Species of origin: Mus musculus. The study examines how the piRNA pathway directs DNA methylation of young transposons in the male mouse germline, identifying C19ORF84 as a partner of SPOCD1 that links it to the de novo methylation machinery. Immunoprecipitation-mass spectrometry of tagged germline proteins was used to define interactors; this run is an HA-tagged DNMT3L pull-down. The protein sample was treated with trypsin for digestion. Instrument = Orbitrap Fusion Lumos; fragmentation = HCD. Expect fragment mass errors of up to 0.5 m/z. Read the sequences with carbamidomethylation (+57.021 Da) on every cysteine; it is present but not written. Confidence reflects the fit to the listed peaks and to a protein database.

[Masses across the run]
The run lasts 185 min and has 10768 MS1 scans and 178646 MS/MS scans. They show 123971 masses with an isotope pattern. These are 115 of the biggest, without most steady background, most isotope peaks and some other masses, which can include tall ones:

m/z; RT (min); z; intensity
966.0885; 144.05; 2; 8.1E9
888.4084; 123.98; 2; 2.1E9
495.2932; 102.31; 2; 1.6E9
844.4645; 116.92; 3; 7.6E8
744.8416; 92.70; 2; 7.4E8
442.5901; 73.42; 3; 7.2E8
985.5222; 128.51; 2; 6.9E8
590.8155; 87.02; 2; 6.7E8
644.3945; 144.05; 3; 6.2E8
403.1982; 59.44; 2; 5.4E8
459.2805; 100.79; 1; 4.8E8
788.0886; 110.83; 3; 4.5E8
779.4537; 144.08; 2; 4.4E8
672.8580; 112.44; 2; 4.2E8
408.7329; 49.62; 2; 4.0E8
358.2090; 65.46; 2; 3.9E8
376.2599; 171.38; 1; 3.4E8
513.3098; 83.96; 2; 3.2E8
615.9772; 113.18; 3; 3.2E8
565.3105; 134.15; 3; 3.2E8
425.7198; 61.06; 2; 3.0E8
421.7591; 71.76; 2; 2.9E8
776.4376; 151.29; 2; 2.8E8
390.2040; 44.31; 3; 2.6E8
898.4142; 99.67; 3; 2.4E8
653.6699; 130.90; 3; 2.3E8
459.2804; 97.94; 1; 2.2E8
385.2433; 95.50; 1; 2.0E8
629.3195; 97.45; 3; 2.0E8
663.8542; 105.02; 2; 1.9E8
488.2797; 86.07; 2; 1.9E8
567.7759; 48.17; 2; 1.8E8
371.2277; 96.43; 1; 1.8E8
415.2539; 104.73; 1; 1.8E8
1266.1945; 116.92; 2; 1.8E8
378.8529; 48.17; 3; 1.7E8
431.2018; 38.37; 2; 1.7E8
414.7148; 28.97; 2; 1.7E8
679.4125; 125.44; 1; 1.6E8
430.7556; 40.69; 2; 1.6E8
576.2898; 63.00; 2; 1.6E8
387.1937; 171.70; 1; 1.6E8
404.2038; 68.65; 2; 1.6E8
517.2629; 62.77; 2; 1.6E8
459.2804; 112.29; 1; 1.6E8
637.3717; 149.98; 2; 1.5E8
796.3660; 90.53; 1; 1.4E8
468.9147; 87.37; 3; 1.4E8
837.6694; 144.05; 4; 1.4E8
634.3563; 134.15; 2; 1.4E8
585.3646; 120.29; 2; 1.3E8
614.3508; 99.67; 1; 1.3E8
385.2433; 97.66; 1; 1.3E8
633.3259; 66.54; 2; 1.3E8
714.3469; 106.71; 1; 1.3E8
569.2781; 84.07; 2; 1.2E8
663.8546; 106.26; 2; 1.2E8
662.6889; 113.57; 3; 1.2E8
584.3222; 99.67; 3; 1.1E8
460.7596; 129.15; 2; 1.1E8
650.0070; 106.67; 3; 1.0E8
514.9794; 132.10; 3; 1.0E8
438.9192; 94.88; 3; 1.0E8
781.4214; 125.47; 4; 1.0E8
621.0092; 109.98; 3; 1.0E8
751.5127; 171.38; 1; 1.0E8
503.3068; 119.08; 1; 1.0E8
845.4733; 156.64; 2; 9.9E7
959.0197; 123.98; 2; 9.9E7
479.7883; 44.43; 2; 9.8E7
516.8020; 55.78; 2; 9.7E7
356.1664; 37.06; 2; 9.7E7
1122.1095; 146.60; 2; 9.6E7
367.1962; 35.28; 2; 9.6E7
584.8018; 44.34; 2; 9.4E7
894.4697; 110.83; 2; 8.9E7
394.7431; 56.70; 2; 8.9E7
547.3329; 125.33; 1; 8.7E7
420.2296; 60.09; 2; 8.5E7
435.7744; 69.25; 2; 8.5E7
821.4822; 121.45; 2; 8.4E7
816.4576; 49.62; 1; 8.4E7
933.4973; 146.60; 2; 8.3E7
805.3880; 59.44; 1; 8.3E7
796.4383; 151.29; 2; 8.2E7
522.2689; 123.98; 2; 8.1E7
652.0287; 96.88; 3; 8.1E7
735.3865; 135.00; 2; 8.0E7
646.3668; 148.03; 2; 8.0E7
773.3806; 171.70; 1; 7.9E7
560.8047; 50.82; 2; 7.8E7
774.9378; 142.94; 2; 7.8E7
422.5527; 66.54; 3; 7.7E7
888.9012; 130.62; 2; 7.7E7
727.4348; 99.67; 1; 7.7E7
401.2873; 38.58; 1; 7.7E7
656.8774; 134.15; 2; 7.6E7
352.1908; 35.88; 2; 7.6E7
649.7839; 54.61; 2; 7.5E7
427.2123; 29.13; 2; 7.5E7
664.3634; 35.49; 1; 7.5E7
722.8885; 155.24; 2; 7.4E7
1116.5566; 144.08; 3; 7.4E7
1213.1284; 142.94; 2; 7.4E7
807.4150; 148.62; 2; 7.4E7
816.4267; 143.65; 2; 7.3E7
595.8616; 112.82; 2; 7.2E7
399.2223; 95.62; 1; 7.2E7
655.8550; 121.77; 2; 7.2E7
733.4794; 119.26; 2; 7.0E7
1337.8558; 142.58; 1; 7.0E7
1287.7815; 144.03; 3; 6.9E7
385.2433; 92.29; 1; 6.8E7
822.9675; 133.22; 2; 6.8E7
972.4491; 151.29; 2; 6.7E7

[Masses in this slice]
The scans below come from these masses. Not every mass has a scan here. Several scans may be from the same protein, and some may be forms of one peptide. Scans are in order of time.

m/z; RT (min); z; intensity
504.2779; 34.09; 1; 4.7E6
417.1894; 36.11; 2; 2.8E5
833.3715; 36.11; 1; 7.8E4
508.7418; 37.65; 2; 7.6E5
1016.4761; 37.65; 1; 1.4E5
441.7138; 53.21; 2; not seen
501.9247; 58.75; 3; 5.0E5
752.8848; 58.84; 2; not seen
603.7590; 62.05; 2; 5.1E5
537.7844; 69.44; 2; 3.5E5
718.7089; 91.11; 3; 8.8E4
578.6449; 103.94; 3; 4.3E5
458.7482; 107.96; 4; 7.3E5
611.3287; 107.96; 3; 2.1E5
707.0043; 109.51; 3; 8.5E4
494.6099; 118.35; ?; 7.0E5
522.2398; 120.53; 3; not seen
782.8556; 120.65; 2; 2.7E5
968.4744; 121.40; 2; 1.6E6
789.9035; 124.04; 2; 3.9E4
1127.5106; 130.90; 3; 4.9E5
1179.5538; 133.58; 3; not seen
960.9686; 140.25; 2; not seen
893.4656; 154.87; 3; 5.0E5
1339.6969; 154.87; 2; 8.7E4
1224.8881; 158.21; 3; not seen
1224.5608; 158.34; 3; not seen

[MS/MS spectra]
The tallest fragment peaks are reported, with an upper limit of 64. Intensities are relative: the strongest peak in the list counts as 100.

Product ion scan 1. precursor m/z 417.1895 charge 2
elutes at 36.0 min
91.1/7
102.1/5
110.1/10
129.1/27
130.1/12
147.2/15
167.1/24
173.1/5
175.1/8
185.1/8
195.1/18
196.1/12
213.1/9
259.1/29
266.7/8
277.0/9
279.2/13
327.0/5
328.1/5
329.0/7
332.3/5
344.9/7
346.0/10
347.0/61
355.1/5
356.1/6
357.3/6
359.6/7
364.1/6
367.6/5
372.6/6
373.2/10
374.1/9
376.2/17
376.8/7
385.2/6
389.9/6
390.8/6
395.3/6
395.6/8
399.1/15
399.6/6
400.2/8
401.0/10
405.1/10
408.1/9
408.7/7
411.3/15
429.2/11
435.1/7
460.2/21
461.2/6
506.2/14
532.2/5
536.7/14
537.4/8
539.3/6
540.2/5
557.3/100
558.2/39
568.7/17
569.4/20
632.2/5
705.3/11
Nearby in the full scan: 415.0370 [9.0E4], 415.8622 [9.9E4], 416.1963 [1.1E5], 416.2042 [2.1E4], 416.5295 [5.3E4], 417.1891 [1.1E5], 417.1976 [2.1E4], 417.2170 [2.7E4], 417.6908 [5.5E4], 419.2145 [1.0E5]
Peaks accounted for:
y1: 147.2
y4: 460.2
y5: 557.3
y5^2+: 279.2
b2: 277.0
y1-H2O: 129.1
y5-H2O: 539.3
b3-H2O: 356.1
a1: 102.1
a3: 346.0
b2-H2O or y2-NH3: 259.1
prec-H2O^2+: 408.1
y4 iso1: 461.2
Best candidate: EM(ox)PPSEK, probability 95%

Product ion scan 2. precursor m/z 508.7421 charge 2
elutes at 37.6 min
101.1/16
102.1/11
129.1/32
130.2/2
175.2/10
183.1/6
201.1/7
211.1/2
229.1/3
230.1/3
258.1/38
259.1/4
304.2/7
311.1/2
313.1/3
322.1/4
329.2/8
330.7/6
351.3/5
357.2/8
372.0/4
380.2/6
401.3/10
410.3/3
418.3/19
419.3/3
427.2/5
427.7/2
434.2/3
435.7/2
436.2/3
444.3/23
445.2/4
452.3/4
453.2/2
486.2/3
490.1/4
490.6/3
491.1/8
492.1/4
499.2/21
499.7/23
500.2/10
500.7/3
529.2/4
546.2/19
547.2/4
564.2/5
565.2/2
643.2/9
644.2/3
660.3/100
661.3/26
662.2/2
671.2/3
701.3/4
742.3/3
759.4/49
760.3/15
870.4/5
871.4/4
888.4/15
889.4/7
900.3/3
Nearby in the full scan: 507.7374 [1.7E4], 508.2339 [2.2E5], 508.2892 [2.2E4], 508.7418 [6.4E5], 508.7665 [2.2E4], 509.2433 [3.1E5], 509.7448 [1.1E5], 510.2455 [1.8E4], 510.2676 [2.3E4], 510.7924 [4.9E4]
Peaks accounted for:
y1: 175.2
y2: 304.2
y3: 418.3
y4: 546.2
y5: 660.3
y5^2+: 330.7
y6: 759.4
y7: 888.4
b2: 129.1
b3: 258.1
b4: 357.2
y3-NH3: 401.3
y4-NH3: 529.2
y5-NH3: 643.2
y6-NH3: 742.3
y7-H2O: 870.4
a2: 101.1
a3: 230.1
a4: 329.2
prec-H2O^2+: 499.7
y3 iso1: 419.3
y4 iso1: 547.2
y5-NH3 iso1: 644.2
y5 iso1: 661.3
y6 iso1: 760.3
y7 iso1: 889.4
Best candidate: GAEVNQNER, probability 99%

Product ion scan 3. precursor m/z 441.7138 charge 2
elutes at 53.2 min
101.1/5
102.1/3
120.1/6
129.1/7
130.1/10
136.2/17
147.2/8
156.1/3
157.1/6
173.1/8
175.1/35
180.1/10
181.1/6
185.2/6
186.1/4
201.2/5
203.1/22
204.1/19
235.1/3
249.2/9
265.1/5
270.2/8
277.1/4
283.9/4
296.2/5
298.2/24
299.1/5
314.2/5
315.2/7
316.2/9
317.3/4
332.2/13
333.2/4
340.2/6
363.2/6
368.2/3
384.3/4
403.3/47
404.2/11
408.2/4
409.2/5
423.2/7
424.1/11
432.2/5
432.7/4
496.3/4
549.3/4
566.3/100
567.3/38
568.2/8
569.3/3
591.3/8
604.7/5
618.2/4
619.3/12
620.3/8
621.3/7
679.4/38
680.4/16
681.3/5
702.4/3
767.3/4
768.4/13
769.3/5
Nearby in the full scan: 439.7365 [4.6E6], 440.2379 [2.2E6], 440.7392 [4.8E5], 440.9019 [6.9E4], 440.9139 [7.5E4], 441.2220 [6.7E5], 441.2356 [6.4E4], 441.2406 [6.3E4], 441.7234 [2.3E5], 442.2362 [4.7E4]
Peaks accounted for:
y1: 147.2
y2: 204.1
y3: 317.3
b3: 316.2
b4: 403.3
b5: 566.3
b6: 679.4
y1-H2O: 129.1
y1-NH3: 130.1
b3-H2O: 298.2
imm. Y: 136.2
b4 iso1: 404.2
b6 iso1: 680.4
Best candidate: EGESYIGK, probability 65%; ISDSEGFK, probability 10%

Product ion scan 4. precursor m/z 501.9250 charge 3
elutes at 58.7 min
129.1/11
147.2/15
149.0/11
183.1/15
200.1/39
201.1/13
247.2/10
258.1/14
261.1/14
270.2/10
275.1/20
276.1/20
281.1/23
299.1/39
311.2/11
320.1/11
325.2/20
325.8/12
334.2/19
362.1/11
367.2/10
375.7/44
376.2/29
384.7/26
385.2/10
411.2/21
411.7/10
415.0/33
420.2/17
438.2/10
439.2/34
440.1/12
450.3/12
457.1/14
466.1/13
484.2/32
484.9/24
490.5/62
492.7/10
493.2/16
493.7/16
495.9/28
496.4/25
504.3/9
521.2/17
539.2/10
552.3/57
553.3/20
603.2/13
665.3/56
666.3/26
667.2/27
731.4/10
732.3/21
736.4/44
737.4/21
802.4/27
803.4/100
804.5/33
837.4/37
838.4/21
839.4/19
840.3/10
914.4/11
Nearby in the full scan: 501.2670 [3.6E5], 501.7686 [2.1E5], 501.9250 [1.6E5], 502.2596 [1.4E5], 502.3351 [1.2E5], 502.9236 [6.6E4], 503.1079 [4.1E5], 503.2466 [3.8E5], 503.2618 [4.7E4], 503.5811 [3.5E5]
Peaks accounted for:
y1: 147.2
y2: 276.1
y3: 439.2
y4: 552.3
y5: 665.3
y6: 736.4
y7: 837.4
b2: 275.1
b3: 438.2
b4: 539.2
b4^2+: 270.2
b5: 667.2
b5^2+: 334.2
b6^2+: 384.7
y2-H2O: 258.1
b4-H2O: 521.2
b6-H2O^2+: 375.7
a2: 247.2
b7^2+ or b3-H2O: 420.2
prec-H2O^3+: 495.9
y3 iso1: 440.1
y4 iso1: 553.3
y5 iso1: 666.3
y6 iso1: 737.4
y7 iso1: 838.4
Best candidate: HHYTQTAILYEK, probability 99%

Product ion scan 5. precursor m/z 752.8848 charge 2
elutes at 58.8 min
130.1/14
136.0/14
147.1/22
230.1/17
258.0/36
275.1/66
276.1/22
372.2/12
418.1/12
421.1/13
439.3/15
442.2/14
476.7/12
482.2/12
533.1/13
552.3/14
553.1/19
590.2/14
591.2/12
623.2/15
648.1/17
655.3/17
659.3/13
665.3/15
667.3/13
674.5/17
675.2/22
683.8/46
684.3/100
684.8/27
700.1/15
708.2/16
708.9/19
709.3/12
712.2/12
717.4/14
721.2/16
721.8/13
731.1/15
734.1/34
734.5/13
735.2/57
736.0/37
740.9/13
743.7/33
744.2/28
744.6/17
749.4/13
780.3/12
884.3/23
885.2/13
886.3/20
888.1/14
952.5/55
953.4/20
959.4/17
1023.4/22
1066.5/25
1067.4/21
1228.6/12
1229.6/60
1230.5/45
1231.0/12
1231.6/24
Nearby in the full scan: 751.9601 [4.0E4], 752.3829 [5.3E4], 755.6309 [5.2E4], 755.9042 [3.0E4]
Peaks accounted for:
y1: 147.1
y2: 276.1
y3: 439.3
y4: 552.3
y5: 665.3
y9: 1066.5
y10: 1229.6
y11^2+: 684.3
b2: 275.1
b5: 667.3
b8: 952.5
b8^2+: 476.7
b10: 1228.6
y1-NH3: 130.1
prec-H2O^2+: 743.7
imm. Y: 136.0
b8 iso1: 953.4
y9 iso1: 1067.4
y10 iso1: 1230.5
Best candidate: HHYTQTAILYEK picked at isotope +1, probability 99%

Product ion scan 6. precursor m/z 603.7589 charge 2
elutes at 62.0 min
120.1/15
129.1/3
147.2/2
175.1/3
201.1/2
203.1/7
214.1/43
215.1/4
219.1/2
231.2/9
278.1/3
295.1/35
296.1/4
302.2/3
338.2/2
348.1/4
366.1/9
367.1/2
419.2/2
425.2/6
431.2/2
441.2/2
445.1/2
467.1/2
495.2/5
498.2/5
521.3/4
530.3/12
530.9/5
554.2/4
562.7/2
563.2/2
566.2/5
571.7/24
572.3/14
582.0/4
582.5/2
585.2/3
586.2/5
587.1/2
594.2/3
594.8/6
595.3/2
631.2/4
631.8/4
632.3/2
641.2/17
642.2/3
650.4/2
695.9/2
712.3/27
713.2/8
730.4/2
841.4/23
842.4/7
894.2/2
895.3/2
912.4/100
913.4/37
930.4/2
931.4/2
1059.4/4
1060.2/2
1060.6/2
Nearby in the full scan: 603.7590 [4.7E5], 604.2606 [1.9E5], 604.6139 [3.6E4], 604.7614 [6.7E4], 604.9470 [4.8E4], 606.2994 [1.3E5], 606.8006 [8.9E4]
Peaks accounted for:
y1: 175.1
y3: 425.2
y4: 554.2
y5: 641.2
y6: 712.3
y7: 841.4
y8: 912.4
y9: 1059.4
y9^2+: 530.3
b2: 295.1
b3: 366.1
b4: 495.2
b5: 566.2
y8-NH3: 895.3
b2-NH3: 278.1
b3-H2O: 348.1
a4: 467.1
prec-H2O^2+: 594.8
b3 iso1: 367.1
y5 iso1: 642.2
y6 iso1: 713.2
y7 iso1: 842.4
y8 iso1: 913.4
Best candidate: FM(ox)AEASESYR, probability 99%

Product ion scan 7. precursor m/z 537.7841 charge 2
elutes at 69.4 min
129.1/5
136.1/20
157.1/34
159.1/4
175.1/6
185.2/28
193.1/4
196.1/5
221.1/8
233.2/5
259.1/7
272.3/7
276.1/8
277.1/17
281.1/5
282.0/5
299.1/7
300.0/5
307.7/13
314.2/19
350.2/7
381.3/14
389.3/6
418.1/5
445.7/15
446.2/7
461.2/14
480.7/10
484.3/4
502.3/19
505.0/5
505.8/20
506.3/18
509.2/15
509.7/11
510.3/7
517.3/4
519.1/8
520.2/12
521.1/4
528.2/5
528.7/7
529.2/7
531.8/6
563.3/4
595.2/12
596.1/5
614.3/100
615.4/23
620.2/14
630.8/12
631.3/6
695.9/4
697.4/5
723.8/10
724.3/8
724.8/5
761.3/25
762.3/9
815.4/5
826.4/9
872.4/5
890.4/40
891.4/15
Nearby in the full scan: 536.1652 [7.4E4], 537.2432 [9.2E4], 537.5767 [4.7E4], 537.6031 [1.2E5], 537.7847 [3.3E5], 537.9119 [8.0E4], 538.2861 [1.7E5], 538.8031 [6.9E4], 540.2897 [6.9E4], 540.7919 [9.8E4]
Peaks accounted for:
y1: 175.1
y2: 276.1
y3: 389.3
y4: 517.3
y5: 614.3
y5^2+: 307.7
y6: 761.3
y6^2+: 381.3
y7: 890.4
y7^2+: 445.7
y8^2+: 502.3
b2: 185.2
b3: 314.2
b4: 461.2
a2: 157.1
prec-H2O^2+: 528.7
y5 iso1: 615.4
y6 iso1: 762.3
y7 iso1: 891.4
Best candidate: ALEM(ox)PQITR, probability 99%

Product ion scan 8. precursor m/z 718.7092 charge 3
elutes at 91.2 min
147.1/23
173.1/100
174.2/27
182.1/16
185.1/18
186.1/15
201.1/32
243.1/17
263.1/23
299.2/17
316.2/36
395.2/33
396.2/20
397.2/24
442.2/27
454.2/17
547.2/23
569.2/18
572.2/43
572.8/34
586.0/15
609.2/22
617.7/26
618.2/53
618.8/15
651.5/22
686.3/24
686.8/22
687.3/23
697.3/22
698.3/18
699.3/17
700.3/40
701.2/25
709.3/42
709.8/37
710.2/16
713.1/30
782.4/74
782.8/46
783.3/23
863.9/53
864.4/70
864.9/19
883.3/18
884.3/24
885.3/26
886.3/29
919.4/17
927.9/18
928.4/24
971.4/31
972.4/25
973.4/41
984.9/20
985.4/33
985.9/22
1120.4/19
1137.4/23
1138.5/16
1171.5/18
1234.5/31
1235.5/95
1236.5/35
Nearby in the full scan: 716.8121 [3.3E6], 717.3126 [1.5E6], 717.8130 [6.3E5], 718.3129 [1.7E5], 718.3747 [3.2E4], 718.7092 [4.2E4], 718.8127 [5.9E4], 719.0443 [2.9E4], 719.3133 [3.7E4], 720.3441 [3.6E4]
Peaks accounted for: no ion series assigned
Best candidate: unidentified

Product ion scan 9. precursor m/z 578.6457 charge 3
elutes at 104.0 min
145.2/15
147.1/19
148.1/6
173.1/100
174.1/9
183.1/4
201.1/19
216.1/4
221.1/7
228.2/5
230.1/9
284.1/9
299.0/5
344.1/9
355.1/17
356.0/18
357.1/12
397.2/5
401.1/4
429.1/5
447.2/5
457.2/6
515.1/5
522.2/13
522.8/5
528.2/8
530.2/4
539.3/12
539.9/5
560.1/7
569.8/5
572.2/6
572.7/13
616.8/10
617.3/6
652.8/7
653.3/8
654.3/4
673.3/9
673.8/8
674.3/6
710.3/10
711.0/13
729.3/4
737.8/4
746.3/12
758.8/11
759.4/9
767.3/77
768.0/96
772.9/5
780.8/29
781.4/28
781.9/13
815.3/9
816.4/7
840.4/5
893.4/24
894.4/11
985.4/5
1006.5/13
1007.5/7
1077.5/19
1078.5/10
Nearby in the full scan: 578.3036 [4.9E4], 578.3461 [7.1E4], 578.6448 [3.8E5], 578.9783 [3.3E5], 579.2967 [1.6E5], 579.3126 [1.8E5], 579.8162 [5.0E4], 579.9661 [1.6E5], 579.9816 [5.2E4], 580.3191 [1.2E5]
Peaks accounted for:
y6: 746.3
y7: 893.4
y7^2+: 447.2
y8: 1006.5
y9: 1077.5
y9^2+: 539.3
y11^2+: 653.3
y13^2+: 767.3
b2: 201.1
b14^2+: 780.8
y6-NH3: 729.3
b2-H2O: 183.1
a2: 173.1
y12^2+ or b7-H2O: 710.3
prec-H2O^3+: 572.7
y7 iso1: 894.4
y8 iso1: 1007.5
y9 iso1: 1078.5
Best candidate: SINDNIAIFTDVQKR, probability 99%

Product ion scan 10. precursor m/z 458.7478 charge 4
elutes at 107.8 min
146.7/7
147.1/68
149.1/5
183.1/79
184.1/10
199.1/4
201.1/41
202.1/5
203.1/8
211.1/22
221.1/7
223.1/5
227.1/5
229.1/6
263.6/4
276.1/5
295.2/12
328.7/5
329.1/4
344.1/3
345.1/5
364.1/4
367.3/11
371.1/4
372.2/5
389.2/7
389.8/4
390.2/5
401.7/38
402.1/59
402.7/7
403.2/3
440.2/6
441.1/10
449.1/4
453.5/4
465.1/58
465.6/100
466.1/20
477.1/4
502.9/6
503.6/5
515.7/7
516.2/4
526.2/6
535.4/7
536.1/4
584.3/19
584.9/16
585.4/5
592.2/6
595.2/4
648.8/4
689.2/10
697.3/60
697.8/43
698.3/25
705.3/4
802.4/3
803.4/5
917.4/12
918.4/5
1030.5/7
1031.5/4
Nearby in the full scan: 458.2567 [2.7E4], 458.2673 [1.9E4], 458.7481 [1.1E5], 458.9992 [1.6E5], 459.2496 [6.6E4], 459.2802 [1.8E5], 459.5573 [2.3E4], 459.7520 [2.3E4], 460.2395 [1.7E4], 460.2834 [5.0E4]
Peaks accounted for:
y2: 276.1
y3: 389.2
y4: 526.2
y5: 689.2
y7: 917.4
y9^2+: 584.3
y11^2+: 697.3
y11^3+: 465.6
b2: 229.1
b7^2+: 402.1
y3-NH3: 372.2
b2-H2O: 211.1
a2: 201.1
y7 iso1: 918.4
Best candidate: EVPIPEHIDIYHLTR, probability 99%

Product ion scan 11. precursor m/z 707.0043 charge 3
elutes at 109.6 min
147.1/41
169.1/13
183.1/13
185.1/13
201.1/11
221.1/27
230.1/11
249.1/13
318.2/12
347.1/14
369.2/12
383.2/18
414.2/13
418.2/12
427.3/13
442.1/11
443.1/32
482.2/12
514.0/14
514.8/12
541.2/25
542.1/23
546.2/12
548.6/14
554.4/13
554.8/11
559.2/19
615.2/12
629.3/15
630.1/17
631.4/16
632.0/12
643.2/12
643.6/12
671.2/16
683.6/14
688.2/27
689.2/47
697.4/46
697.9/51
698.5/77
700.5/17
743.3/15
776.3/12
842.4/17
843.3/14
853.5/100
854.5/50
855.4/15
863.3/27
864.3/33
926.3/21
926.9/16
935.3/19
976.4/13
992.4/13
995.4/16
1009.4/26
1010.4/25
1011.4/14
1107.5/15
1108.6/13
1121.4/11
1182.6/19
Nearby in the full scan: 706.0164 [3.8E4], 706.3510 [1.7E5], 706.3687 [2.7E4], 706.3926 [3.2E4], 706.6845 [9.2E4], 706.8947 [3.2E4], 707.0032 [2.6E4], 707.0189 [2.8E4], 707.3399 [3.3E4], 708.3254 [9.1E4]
Peaks accounted for:
y3: 369.2
y3^2+: 185.1
y6: 743.3
y7: 842.4
y13^2+: 776.3
y15^2+: 926.3
y16^2+: 976.4
b2: 169.1
b12^2+: 689.2
y5 or b11-H2O^2+: 630.1
Best candidate: APVWNDDTQSYVLNFHGR, probability 90%

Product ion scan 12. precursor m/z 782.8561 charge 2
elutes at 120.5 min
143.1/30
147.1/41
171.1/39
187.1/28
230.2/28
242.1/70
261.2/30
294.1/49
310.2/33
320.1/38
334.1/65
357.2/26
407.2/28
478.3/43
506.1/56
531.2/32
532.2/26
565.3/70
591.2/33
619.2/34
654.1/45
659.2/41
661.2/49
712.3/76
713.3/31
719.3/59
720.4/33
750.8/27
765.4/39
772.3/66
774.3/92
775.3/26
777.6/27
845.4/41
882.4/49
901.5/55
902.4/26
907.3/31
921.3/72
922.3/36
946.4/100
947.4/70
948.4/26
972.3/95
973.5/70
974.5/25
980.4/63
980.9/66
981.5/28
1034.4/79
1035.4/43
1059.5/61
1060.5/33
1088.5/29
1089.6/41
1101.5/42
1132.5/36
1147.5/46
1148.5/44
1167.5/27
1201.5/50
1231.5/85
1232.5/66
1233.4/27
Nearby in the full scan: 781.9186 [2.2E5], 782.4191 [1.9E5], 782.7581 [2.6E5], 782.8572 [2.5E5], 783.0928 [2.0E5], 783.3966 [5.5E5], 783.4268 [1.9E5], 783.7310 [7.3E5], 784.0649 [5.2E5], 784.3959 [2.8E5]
Peaks accounted for:
y1: 147.1
y2: 294.1
y3: 407.2
y4: 478.3
y5: 565.3
y6: 712.3
y8: 946.4
y9: 1059.5
y11: 1231.5
b2: 187.1
b3: 334.1
b5: 506.1
b6: 619.2
y6 iso1: 713.3
y8 iso1: 947.4
y9 iso1: 1060.5
y11 iso1: 1232.5
Best candidate: DAM(ox)GDLYAFSAIM(ox)K, probability 99%

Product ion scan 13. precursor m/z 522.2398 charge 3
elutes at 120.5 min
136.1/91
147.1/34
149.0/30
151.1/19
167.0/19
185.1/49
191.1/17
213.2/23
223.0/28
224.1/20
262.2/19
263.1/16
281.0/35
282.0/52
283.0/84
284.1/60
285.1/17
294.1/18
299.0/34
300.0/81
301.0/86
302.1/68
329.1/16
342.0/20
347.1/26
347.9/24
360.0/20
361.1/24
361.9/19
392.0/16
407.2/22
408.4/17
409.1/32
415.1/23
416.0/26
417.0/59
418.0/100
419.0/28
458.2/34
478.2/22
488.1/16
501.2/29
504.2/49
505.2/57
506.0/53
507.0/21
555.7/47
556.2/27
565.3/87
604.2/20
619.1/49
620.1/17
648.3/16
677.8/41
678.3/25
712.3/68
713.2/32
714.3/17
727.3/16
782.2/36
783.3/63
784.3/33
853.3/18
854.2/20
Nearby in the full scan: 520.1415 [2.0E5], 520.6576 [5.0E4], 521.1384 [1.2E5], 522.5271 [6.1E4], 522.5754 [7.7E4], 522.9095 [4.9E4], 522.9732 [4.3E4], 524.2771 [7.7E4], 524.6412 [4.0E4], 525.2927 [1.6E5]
Same neutral mass as scan 12, at another charge and at about the same time. The peaks in common include scan 12's b6, y1, y2, y3, y4, y5 and y6.
Peaks accounted for:
y1: 147.1
y2: 294.1
y3: 407.2
y4: 478.2
y5: 565.3
y6: 712.3
y7: 783.3
b6: 619.1
b7: 782.2
b8: 853.3
b5-H2O: 488.1
y7^2+ or b7^2+: 392.0
imm. Y: 136.1
b6 iso1: 620.1
y6 iso1: 713.2
y7 iso1: 784.3
Best candidate: DAM(ox)GDLYAFSAIM(ox)K, probability 99%

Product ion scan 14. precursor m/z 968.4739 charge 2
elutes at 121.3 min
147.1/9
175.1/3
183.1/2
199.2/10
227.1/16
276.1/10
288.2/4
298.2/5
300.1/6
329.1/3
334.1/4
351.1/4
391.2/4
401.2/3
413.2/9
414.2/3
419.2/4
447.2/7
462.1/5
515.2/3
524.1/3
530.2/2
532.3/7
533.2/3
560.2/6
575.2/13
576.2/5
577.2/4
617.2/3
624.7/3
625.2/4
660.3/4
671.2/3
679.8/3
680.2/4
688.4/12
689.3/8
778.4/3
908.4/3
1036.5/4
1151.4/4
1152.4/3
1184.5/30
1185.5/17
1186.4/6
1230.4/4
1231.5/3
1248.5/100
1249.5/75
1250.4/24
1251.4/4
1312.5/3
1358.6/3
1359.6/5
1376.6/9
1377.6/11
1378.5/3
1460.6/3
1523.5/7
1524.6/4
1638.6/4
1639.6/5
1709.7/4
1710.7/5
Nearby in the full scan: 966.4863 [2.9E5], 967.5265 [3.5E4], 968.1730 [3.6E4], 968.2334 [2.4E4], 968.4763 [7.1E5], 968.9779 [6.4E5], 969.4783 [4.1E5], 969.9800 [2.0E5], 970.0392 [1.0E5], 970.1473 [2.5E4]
Peaks accounted for:
y1: 175.1
y2: 288.2
y3: 401.2
y4: 530.2
y6: 778.4
y8: 1036.5
y9: 1151.4
y10: 1248.5
y10^2+: 624.7
y11: 1376.6
y12: 1523.5
y13: 1638.6
y14: 1709.7
b2: 227.1
b3: 298.2
b4: 413.2
b5: 560.2
b6: 688.4
y10-H2O: 1230.4
y11-H2O: 1358.6
y11-NH3: 1359.6
b6-NH3: 671.2
a2: 199.2
a5: 532.3
a6: 660.3
b4 iso1: 414.2
y9 iso1: 1152.4
y10 iso1: 1249.5
y12 iso1: 1524.6
Best candidate: ILADFQPDEEM(ox)TEILR, probability 99%

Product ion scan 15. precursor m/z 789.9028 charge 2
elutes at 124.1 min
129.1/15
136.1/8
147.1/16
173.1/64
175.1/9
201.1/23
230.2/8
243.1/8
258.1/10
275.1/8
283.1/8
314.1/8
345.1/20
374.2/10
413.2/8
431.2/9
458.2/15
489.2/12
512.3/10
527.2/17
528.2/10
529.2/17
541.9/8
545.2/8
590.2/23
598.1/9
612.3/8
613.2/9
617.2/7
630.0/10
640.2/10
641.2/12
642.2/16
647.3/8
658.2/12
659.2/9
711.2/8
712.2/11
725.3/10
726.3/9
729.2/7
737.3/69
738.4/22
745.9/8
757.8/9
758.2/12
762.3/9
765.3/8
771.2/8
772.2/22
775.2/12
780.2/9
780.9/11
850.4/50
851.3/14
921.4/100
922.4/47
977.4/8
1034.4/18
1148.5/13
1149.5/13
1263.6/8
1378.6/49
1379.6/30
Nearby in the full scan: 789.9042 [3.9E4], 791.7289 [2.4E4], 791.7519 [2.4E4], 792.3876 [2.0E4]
Peaks accounted for:
y1: 147.1
y2: 275.1
y3: 374.2
y4: 489.2
y5: 590.2
y6: 737.3
y7: 850.4
y8: 921.4
y9: 1034.4
y10: 1148.5
y11: 1263.6
y12: 1378.6
b2: 201.1
b4: 431.2
b5: 545.2
b6: 658.2
b7: 729.2
y2-NH3: 258.1
b4-H2O: 413.2
b5-H2O: 527.2
b6-H2O: 640.2
b6-NH3: 641.2
b7-H2O: 711.2
b7-NH3: 712.2
a2: 173.1
prec-H2O^2+: 780.9
y6 iso1: 738.4
y7 iso1: 851.3
y8 iso1: 922.4
y12 iso1: 1379.6
Best candidate: SIN(deam)DNIAIFTDVQK, probability 98%

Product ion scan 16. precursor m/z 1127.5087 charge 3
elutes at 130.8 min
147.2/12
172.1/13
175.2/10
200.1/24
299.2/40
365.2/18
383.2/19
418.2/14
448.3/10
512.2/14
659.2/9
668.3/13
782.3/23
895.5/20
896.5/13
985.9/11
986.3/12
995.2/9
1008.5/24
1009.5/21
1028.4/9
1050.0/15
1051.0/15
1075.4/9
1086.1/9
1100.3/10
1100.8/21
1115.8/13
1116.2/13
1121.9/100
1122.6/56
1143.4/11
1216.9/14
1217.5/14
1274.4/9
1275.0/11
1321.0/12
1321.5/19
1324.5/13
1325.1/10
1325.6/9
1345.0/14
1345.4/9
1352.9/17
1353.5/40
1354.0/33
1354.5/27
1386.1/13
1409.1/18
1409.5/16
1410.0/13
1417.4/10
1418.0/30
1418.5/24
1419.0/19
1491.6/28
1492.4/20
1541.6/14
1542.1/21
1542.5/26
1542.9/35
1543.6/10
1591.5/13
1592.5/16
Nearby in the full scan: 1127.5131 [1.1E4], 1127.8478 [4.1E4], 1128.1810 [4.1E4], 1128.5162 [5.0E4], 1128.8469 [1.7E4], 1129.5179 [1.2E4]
Peaks accounted for:
y1: 175.2
y4: 418.2
y6: 668.3
y7: 782.3
y8: 895.5
y8^2+: 448.3
y9: 1008.5
y18^2+: 1050.0
y19^2+: 1143.4
y20^2+: 1216.9
y21^2+: 1274.4
y22^2+: 1324.5
y23^2+: 1353.5
y24^2+: 1418.0
y25^2+: 1491.6
y26^2+: 1542.1
y26^3+: 1028.4
y27^2+: 1591.5
b2: 200.1
b3: 299.2
b17^2+: 986.3
b4-NH3: 383.2
b6-NH3: 659.2
a2: 172.1
y8 iso1: 896.5
Best candidate: QAVTFEGTDM(ox)WENNDESCEILLNHLATAR, probability 99%

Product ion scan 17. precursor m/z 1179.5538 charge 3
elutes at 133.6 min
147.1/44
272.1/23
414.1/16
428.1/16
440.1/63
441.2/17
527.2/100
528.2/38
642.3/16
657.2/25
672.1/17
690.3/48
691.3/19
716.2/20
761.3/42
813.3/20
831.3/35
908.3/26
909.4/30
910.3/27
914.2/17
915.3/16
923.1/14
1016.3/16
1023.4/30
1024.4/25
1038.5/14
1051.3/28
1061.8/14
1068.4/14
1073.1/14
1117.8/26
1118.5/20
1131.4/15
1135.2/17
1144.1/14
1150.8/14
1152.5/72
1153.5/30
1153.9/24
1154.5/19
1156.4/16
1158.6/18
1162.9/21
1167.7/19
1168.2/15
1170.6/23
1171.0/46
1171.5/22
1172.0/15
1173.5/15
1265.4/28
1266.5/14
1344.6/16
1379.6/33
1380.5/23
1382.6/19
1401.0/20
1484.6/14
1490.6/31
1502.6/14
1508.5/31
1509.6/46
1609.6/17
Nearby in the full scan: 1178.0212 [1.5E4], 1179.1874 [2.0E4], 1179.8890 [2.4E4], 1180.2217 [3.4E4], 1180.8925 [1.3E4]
Peaks accounted for:
y2: 272.1
y4: 440.1
y5: 527.2
y6: 690.3
y7: 761.3
y8: 908.3
y9: 1023.4
y10: 1152.5
y11: 1265.4
y12: 1379.6
y13: 1508.5
b10: 831.3
b13: 1131.4
b16^2+: 716.2
b17: 1502.6
y13-H2O: 1490.6
y25-H2O^2+: 1344.6
b8-H2O: 657.2
b10-H2O: 813.3
b17-H2O: 1484.6
prec-H2O^3+: 1173.5
y4 iso1: 441.2
y5 iso1: 528.2
y6 iso1: 691.3
y10 iso1: 1153.5
y11 iso1: 1266.5
y12 iso1: 1380.5
Best candidate: AASETGASGVTAQQGDAQLGEVENLEDFAYSPAPR, probability 90%

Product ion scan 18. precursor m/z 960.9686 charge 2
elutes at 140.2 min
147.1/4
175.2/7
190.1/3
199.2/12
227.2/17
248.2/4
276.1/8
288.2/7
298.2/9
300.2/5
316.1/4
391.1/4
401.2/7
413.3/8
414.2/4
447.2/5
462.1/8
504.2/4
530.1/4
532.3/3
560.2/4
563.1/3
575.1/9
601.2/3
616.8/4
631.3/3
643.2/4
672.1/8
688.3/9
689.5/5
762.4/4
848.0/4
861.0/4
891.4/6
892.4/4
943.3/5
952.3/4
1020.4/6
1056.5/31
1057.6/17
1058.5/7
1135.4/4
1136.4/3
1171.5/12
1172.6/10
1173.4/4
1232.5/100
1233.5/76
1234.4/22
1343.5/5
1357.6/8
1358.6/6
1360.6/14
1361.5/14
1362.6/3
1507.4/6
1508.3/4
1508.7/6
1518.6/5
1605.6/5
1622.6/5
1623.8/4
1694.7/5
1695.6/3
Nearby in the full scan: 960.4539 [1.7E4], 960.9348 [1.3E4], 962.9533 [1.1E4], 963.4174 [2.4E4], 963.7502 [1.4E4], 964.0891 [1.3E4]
Relative to scan 14, this peptide measures about 15.01 Da lighter. The peaks in common include that scan's b2, b3, b4, b5, y1, y2 and y3. Shifted by that mass, divided by the ion's charge: that scan's y10^2+ to 616.8, y12 to 1508.7, y14 to 1694.7.
Peaks accounted for:
y1: 175.2
y2: 288.2
y3: 401.2
y5: 631.3
y6: 762.4
y7: 891.4
y8: 1020.4
y9: 1135.4
y10: 1232.5
y10^2+: 616.8
y12: 1508.7
y14: 1694.7
y14^2+: 848.0
b2: 227.2
b3: 298.2
b4: 413.3
b5: 560.2
a2: 199.2
a5: 532.3
y7 iso1: 892.4
y9 iso1: 1136.4
y10 iso1: 1233.5
y14 iso1: 1695.6
Best candidate: ILADFQ(deam)PDEEMTEILR, probability 98%

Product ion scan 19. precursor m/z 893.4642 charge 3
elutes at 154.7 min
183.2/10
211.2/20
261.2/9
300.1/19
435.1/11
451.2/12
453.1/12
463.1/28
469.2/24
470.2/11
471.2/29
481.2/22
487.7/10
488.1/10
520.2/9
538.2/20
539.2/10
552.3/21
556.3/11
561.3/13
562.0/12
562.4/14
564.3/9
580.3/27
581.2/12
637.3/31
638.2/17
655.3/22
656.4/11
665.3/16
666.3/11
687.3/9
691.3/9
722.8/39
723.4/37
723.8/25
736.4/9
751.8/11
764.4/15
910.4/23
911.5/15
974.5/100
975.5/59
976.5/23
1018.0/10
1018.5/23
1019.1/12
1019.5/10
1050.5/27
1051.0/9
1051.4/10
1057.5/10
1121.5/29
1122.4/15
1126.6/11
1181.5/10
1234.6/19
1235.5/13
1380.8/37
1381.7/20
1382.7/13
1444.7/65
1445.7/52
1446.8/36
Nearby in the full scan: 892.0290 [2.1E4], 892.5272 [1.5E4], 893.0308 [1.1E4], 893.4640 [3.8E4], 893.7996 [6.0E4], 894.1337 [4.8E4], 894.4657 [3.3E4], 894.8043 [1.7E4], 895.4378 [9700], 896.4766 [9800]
Peaks accounted for:
y3: 451.2
y4: 564.3
y5: 665.3
y6: 764.4
y8: 974.5
y8^2+: 487.7
y9: 1121.5
y9^2+: 561.3
y19^2+: 1050.5
y21^2+: 1181.5
b4: 481.2
b5: 580.3
b3-H2O: 300.1
b4-H2O: 463.1
a5: 552.3
b14^2+ or y12^2+: 722.8
b12 or y10: 1234.6
y12 or b14: 1444.7
b5 iso1: 581.2
y8 iso1: 975.5
y9 iso1: 1122.4
Best candidate: ESTYVPASNVSVPLLM(ox)PLVTLM(ox)ER, probability 90%

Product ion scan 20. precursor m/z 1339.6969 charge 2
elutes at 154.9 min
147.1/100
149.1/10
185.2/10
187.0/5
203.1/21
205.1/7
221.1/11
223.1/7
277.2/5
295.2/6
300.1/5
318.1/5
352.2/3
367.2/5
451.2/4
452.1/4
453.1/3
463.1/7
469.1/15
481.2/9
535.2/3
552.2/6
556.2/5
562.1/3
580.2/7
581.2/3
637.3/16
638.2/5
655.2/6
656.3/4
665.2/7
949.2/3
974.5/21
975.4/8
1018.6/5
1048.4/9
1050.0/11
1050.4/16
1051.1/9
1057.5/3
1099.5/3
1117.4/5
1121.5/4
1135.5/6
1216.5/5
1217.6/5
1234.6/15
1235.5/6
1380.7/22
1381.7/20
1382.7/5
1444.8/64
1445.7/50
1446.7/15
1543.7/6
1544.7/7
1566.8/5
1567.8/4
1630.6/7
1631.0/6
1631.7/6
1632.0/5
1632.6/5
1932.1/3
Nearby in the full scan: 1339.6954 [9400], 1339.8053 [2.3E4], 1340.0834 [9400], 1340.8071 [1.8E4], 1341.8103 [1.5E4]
The same neutral mass as scan 19, at another charge and at about the same time. Shared peaks include that scan's b4, b5, y3, y5, y8, y9 and y19^2+.
Peaks accounted for:
y3: 451.2
y5: 665.2
y8: 974.5
y9: 1121.5
y10: 1234.6
y12: 1444.8
y13: 1543.7
y14: 1631.0
y19^2+: 1050.4
y20^2+: 1099.5
b3: 318.1
b4: 481.2
b5: 580.2
b10: 1048.4
b11: 1135.5
b3-H2O: 300.1
b4-H2O: 463.1
b5-H2O: 562.1
b11-H2O: 1117.4
a5: 552.2
b5 iso1: 581.2
y8 iso1: 975.4
y10 iso1: 1235.5
y12 iso1: 1445.7
Best candidate: ESTYVPASNVSVPLLM(ox)PLVTLM(ox)ER, probability 98%

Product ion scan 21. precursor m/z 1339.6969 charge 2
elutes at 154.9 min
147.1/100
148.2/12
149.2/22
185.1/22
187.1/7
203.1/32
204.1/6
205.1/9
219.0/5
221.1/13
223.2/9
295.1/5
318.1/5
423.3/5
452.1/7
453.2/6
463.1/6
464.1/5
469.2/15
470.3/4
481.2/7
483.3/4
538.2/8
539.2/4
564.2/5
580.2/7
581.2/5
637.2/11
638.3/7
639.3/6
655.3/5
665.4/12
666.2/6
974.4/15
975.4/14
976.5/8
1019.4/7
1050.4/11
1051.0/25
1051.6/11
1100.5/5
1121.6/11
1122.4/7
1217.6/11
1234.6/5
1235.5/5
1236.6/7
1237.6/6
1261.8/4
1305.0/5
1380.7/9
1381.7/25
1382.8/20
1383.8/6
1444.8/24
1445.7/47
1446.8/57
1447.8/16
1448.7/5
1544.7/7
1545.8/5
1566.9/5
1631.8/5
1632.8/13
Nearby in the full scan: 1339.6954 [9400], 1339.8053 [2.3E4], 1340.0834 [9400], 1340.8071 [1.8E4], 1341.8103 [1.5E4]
The same precursor as scan 20 and at about the same time. Shared peaks include that scan's b3, b4, b5, y5, y8, y9 and y19^2+.
Peaks accounted for:
y4: 564.2
y5: 665.4
y8: 974.4
y9: 1121.6
y19^2+: 1050.4
b3: 318.1
b4: 481.2
b5: 580.2
b4-H2O: 463.1
b12-NH3: 1217.6
y12 or b14: 1444.8
y5 iso1: 666.2
y9 iso1: 1122.4
Best candidate: ESTYVPASNVSVPLLM(ox)PLVTLM(ox)ER, probability 90%

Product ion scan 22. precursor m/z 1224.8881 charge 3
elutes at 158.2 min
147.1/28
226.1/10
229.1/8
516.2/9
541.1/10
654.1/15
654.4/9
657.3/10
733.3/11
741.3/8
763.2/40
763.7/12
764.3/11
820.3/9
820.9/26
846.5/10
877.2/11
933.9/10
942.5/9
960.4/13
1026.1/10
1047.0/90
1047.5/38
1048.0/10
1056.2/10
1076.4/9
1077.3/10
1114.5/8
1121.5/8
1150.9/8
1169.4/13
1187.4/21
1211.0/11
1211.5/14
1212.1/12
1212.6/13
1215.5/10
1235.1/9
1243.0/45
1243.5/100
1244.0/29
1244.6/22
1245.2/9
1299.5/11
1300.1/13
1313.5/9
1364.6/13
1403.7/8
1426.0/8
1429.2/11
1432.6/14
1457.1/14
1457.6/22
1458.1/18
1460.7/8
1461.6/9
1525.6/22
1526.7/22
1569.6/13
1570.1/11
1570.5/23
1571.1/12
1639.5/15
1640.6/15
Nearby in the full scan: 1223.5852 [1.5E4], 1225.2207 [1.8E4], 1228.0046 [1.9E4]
Peaks accounted for:
y8: 942.5
y12: 1313.5
y12^2+: 657.3
y14: 1525.6
y14^2+: 763.2
y15^2+: 820.9
y16^2+: 877.2
y17^2+: 933.9
y20^2+: 1121.5
y22^2+: 1243.5
y24^2+: 1364.6
y25^2+: 1429.2
y26^2+: 1457.6
y28^2+: 1570.5
y28^3+: 1047.0
y29^3+: 1076.4
b11: 1187.4
b17^2+: 960.4
y2-NH3: 229.1
b5-H2O: 516.2
b7-H2O: 741.3
b11-H2O: 1169.4
y23^2+ or b24-H2O^2+: 1300.1
y14 iso1: 1526.7
Best candidate: DDSESPQGEEIPFEM(ox)VLLN(deam)PDAEGNPLDHFSAR, probability 90%

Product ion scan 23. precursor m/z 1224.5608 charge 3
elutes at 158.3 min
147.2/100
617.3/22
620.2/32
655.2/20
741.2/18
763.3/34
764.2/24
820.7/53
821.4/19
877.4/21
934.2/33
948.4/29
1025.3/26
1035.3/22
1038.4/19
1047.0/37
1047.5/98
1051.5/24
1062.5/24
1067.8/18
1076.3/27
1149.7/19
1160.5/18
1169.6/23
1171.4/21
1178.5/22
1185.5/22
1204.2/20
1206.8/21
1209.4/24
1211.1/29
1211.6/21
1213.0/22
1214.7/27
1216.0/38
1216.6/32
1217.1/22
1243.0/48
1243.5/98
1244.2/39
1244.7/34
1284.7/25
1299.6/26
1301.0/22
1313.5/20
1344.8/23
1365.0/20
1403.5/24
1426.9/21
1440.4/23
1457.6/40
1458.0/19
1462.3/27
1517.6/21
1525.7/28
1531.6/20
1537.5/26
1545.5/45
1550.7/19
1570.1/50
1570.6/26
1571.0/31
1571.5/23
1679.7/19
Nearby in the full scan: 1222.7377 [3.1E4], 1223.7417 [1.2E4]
Compared with scan 22, the neutral mass is about 0.98 Da lighter. Recurring here: that scan's y14, y14^2+, y15^2+, y16^2+, y22^2+, y26^2+, y28^2+ and y28^3+.
Peaks accounted for:
y5: 617.3
y12: 1313.5
y14: 1525.7
y14^2+: 763.3
y15^2+: 820.7
y16^2+: 877.4
y22^2+: 1243.5
y26^2+: 1457.6
y28^2+: 1570.1
y28^3+: 1047.0
b12: 1284.7
b22^2+: 1216.0
y9-H2O: 1038.4
b7-H2O: 741.2
b11-H2O: 1169.6
b22-H2O^2+: 1206.8
a13: 1403.5
a15: 1679.7
y23^2+ or b24-H2O^2+: 1299.6
Best candidate: DDSESPQGEEIPFEM(ox)VLLNPDAEGNPLDHFSAR, probability 90%

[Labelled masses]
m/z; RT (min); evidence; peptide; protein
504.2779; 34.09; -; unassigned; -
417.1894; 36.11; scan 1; EM(ox)PPSEK; Abcf2
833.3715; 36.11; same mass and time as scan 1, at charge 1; EM(ox)PPSEK; Abcf2
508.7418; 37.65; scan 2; GAEVNQNER; Bcar3
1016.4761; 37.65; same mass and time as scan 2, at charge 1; GAEVNQNER; Bcar3
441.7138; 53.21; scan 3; EGESYIGK (uncertain); Tulp3, if the peptide is right
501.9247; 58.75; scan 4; HHYTQTAILYEK; Bcar3
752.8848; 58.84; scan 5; HHYTQTAILYEK picked at isotope +1; Bcar3
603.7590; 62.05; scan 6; FM(ox)AEASESYR; Bcar3
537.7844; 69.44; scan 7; ALEM(ox)PQITR; Bcar3
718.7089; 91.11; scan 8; unassigned; -
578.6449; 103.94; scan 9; SINDNIAIFTDVQKR; Ckap4
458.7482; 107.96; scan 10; EVPIPEHIDIYHLTR; Abcf2
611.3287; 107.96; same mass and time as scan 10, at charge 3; EVPIPEHIDIYHLTR; Abcf2
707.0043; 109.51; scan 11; APVWNDDTQSYVLNFHGR; Tulp3
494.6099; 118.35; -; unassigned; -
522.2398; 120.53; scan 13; DAM(ox)GDLYAFSAIM(ox)K; Bcar3
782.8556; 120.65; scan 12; DAM(ox)GDLYAFSAIM(ox)K; Bcar3
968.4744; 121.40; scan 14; ILADFQPDEEM(ox)TEILR; Bcar3
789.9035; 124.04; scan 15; SIN(deam)DNIAIFTDVQK; Ckap4
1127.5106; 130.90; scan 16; QAVTFEGTDM(ox)WENNDESCEILLNHLATAR; Bcar3
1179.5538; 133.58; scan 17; AASETGASGVTAQQGDAQLGEVENLEDFAYSPAPR; Tulp3
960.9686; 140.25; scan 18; ILADFQ(deam)PDEEMTEILR; Bcar3
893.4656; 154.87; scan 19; ESTYVPASNVSVPLLM(ox)PLVTLM(ox)ER; Bcar3
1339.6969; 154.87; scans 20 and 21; ESTYVPASNVSVPLLM(ox)PLVTLM(ox)ER; Bcar3
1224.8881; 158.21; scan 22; DDSESPQGEEIPFEM(ox)VLLN(deam)PDAEGNPLDHFSAR; Gpr180
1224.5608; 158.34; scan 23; DDSESPQGEEIPFEM(ox)VLLNPDAEGNPLDHFSAR; Gpr180

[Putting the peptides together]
- Scans 1 and 10: 2 peptides of ATP-binding cassette sub-family F member 2 (Abcf2, Q99LE6). These scans cover residues 140-161 of its 628 residues.
- Scans 2, 4, 5, 6, 7, 12, 13, 14, 16, 18, 19, 20 and 21: 8 peptides of Breast cancer anti-estrogen resistance protein 3 homolog (Bcar3, Q9QZK2). These scans cover residues 634-656, 666-677, 691-753, 759-774 and 787-795 of its 820 residues.
- Scans 9 and 15: 2 peptides of Cytoskeleton-associated protein 4 (Ckap4, Q8BMK4). These scans cover residues 226-240 of its 575 residues.
- Scans 11 and 17: 2 peptides of Tubby-related protein 3 (Tulp3, O88413). These scans cover residues 182-216 and 383-400 of its 460 residues. Scan 3 may belong here too.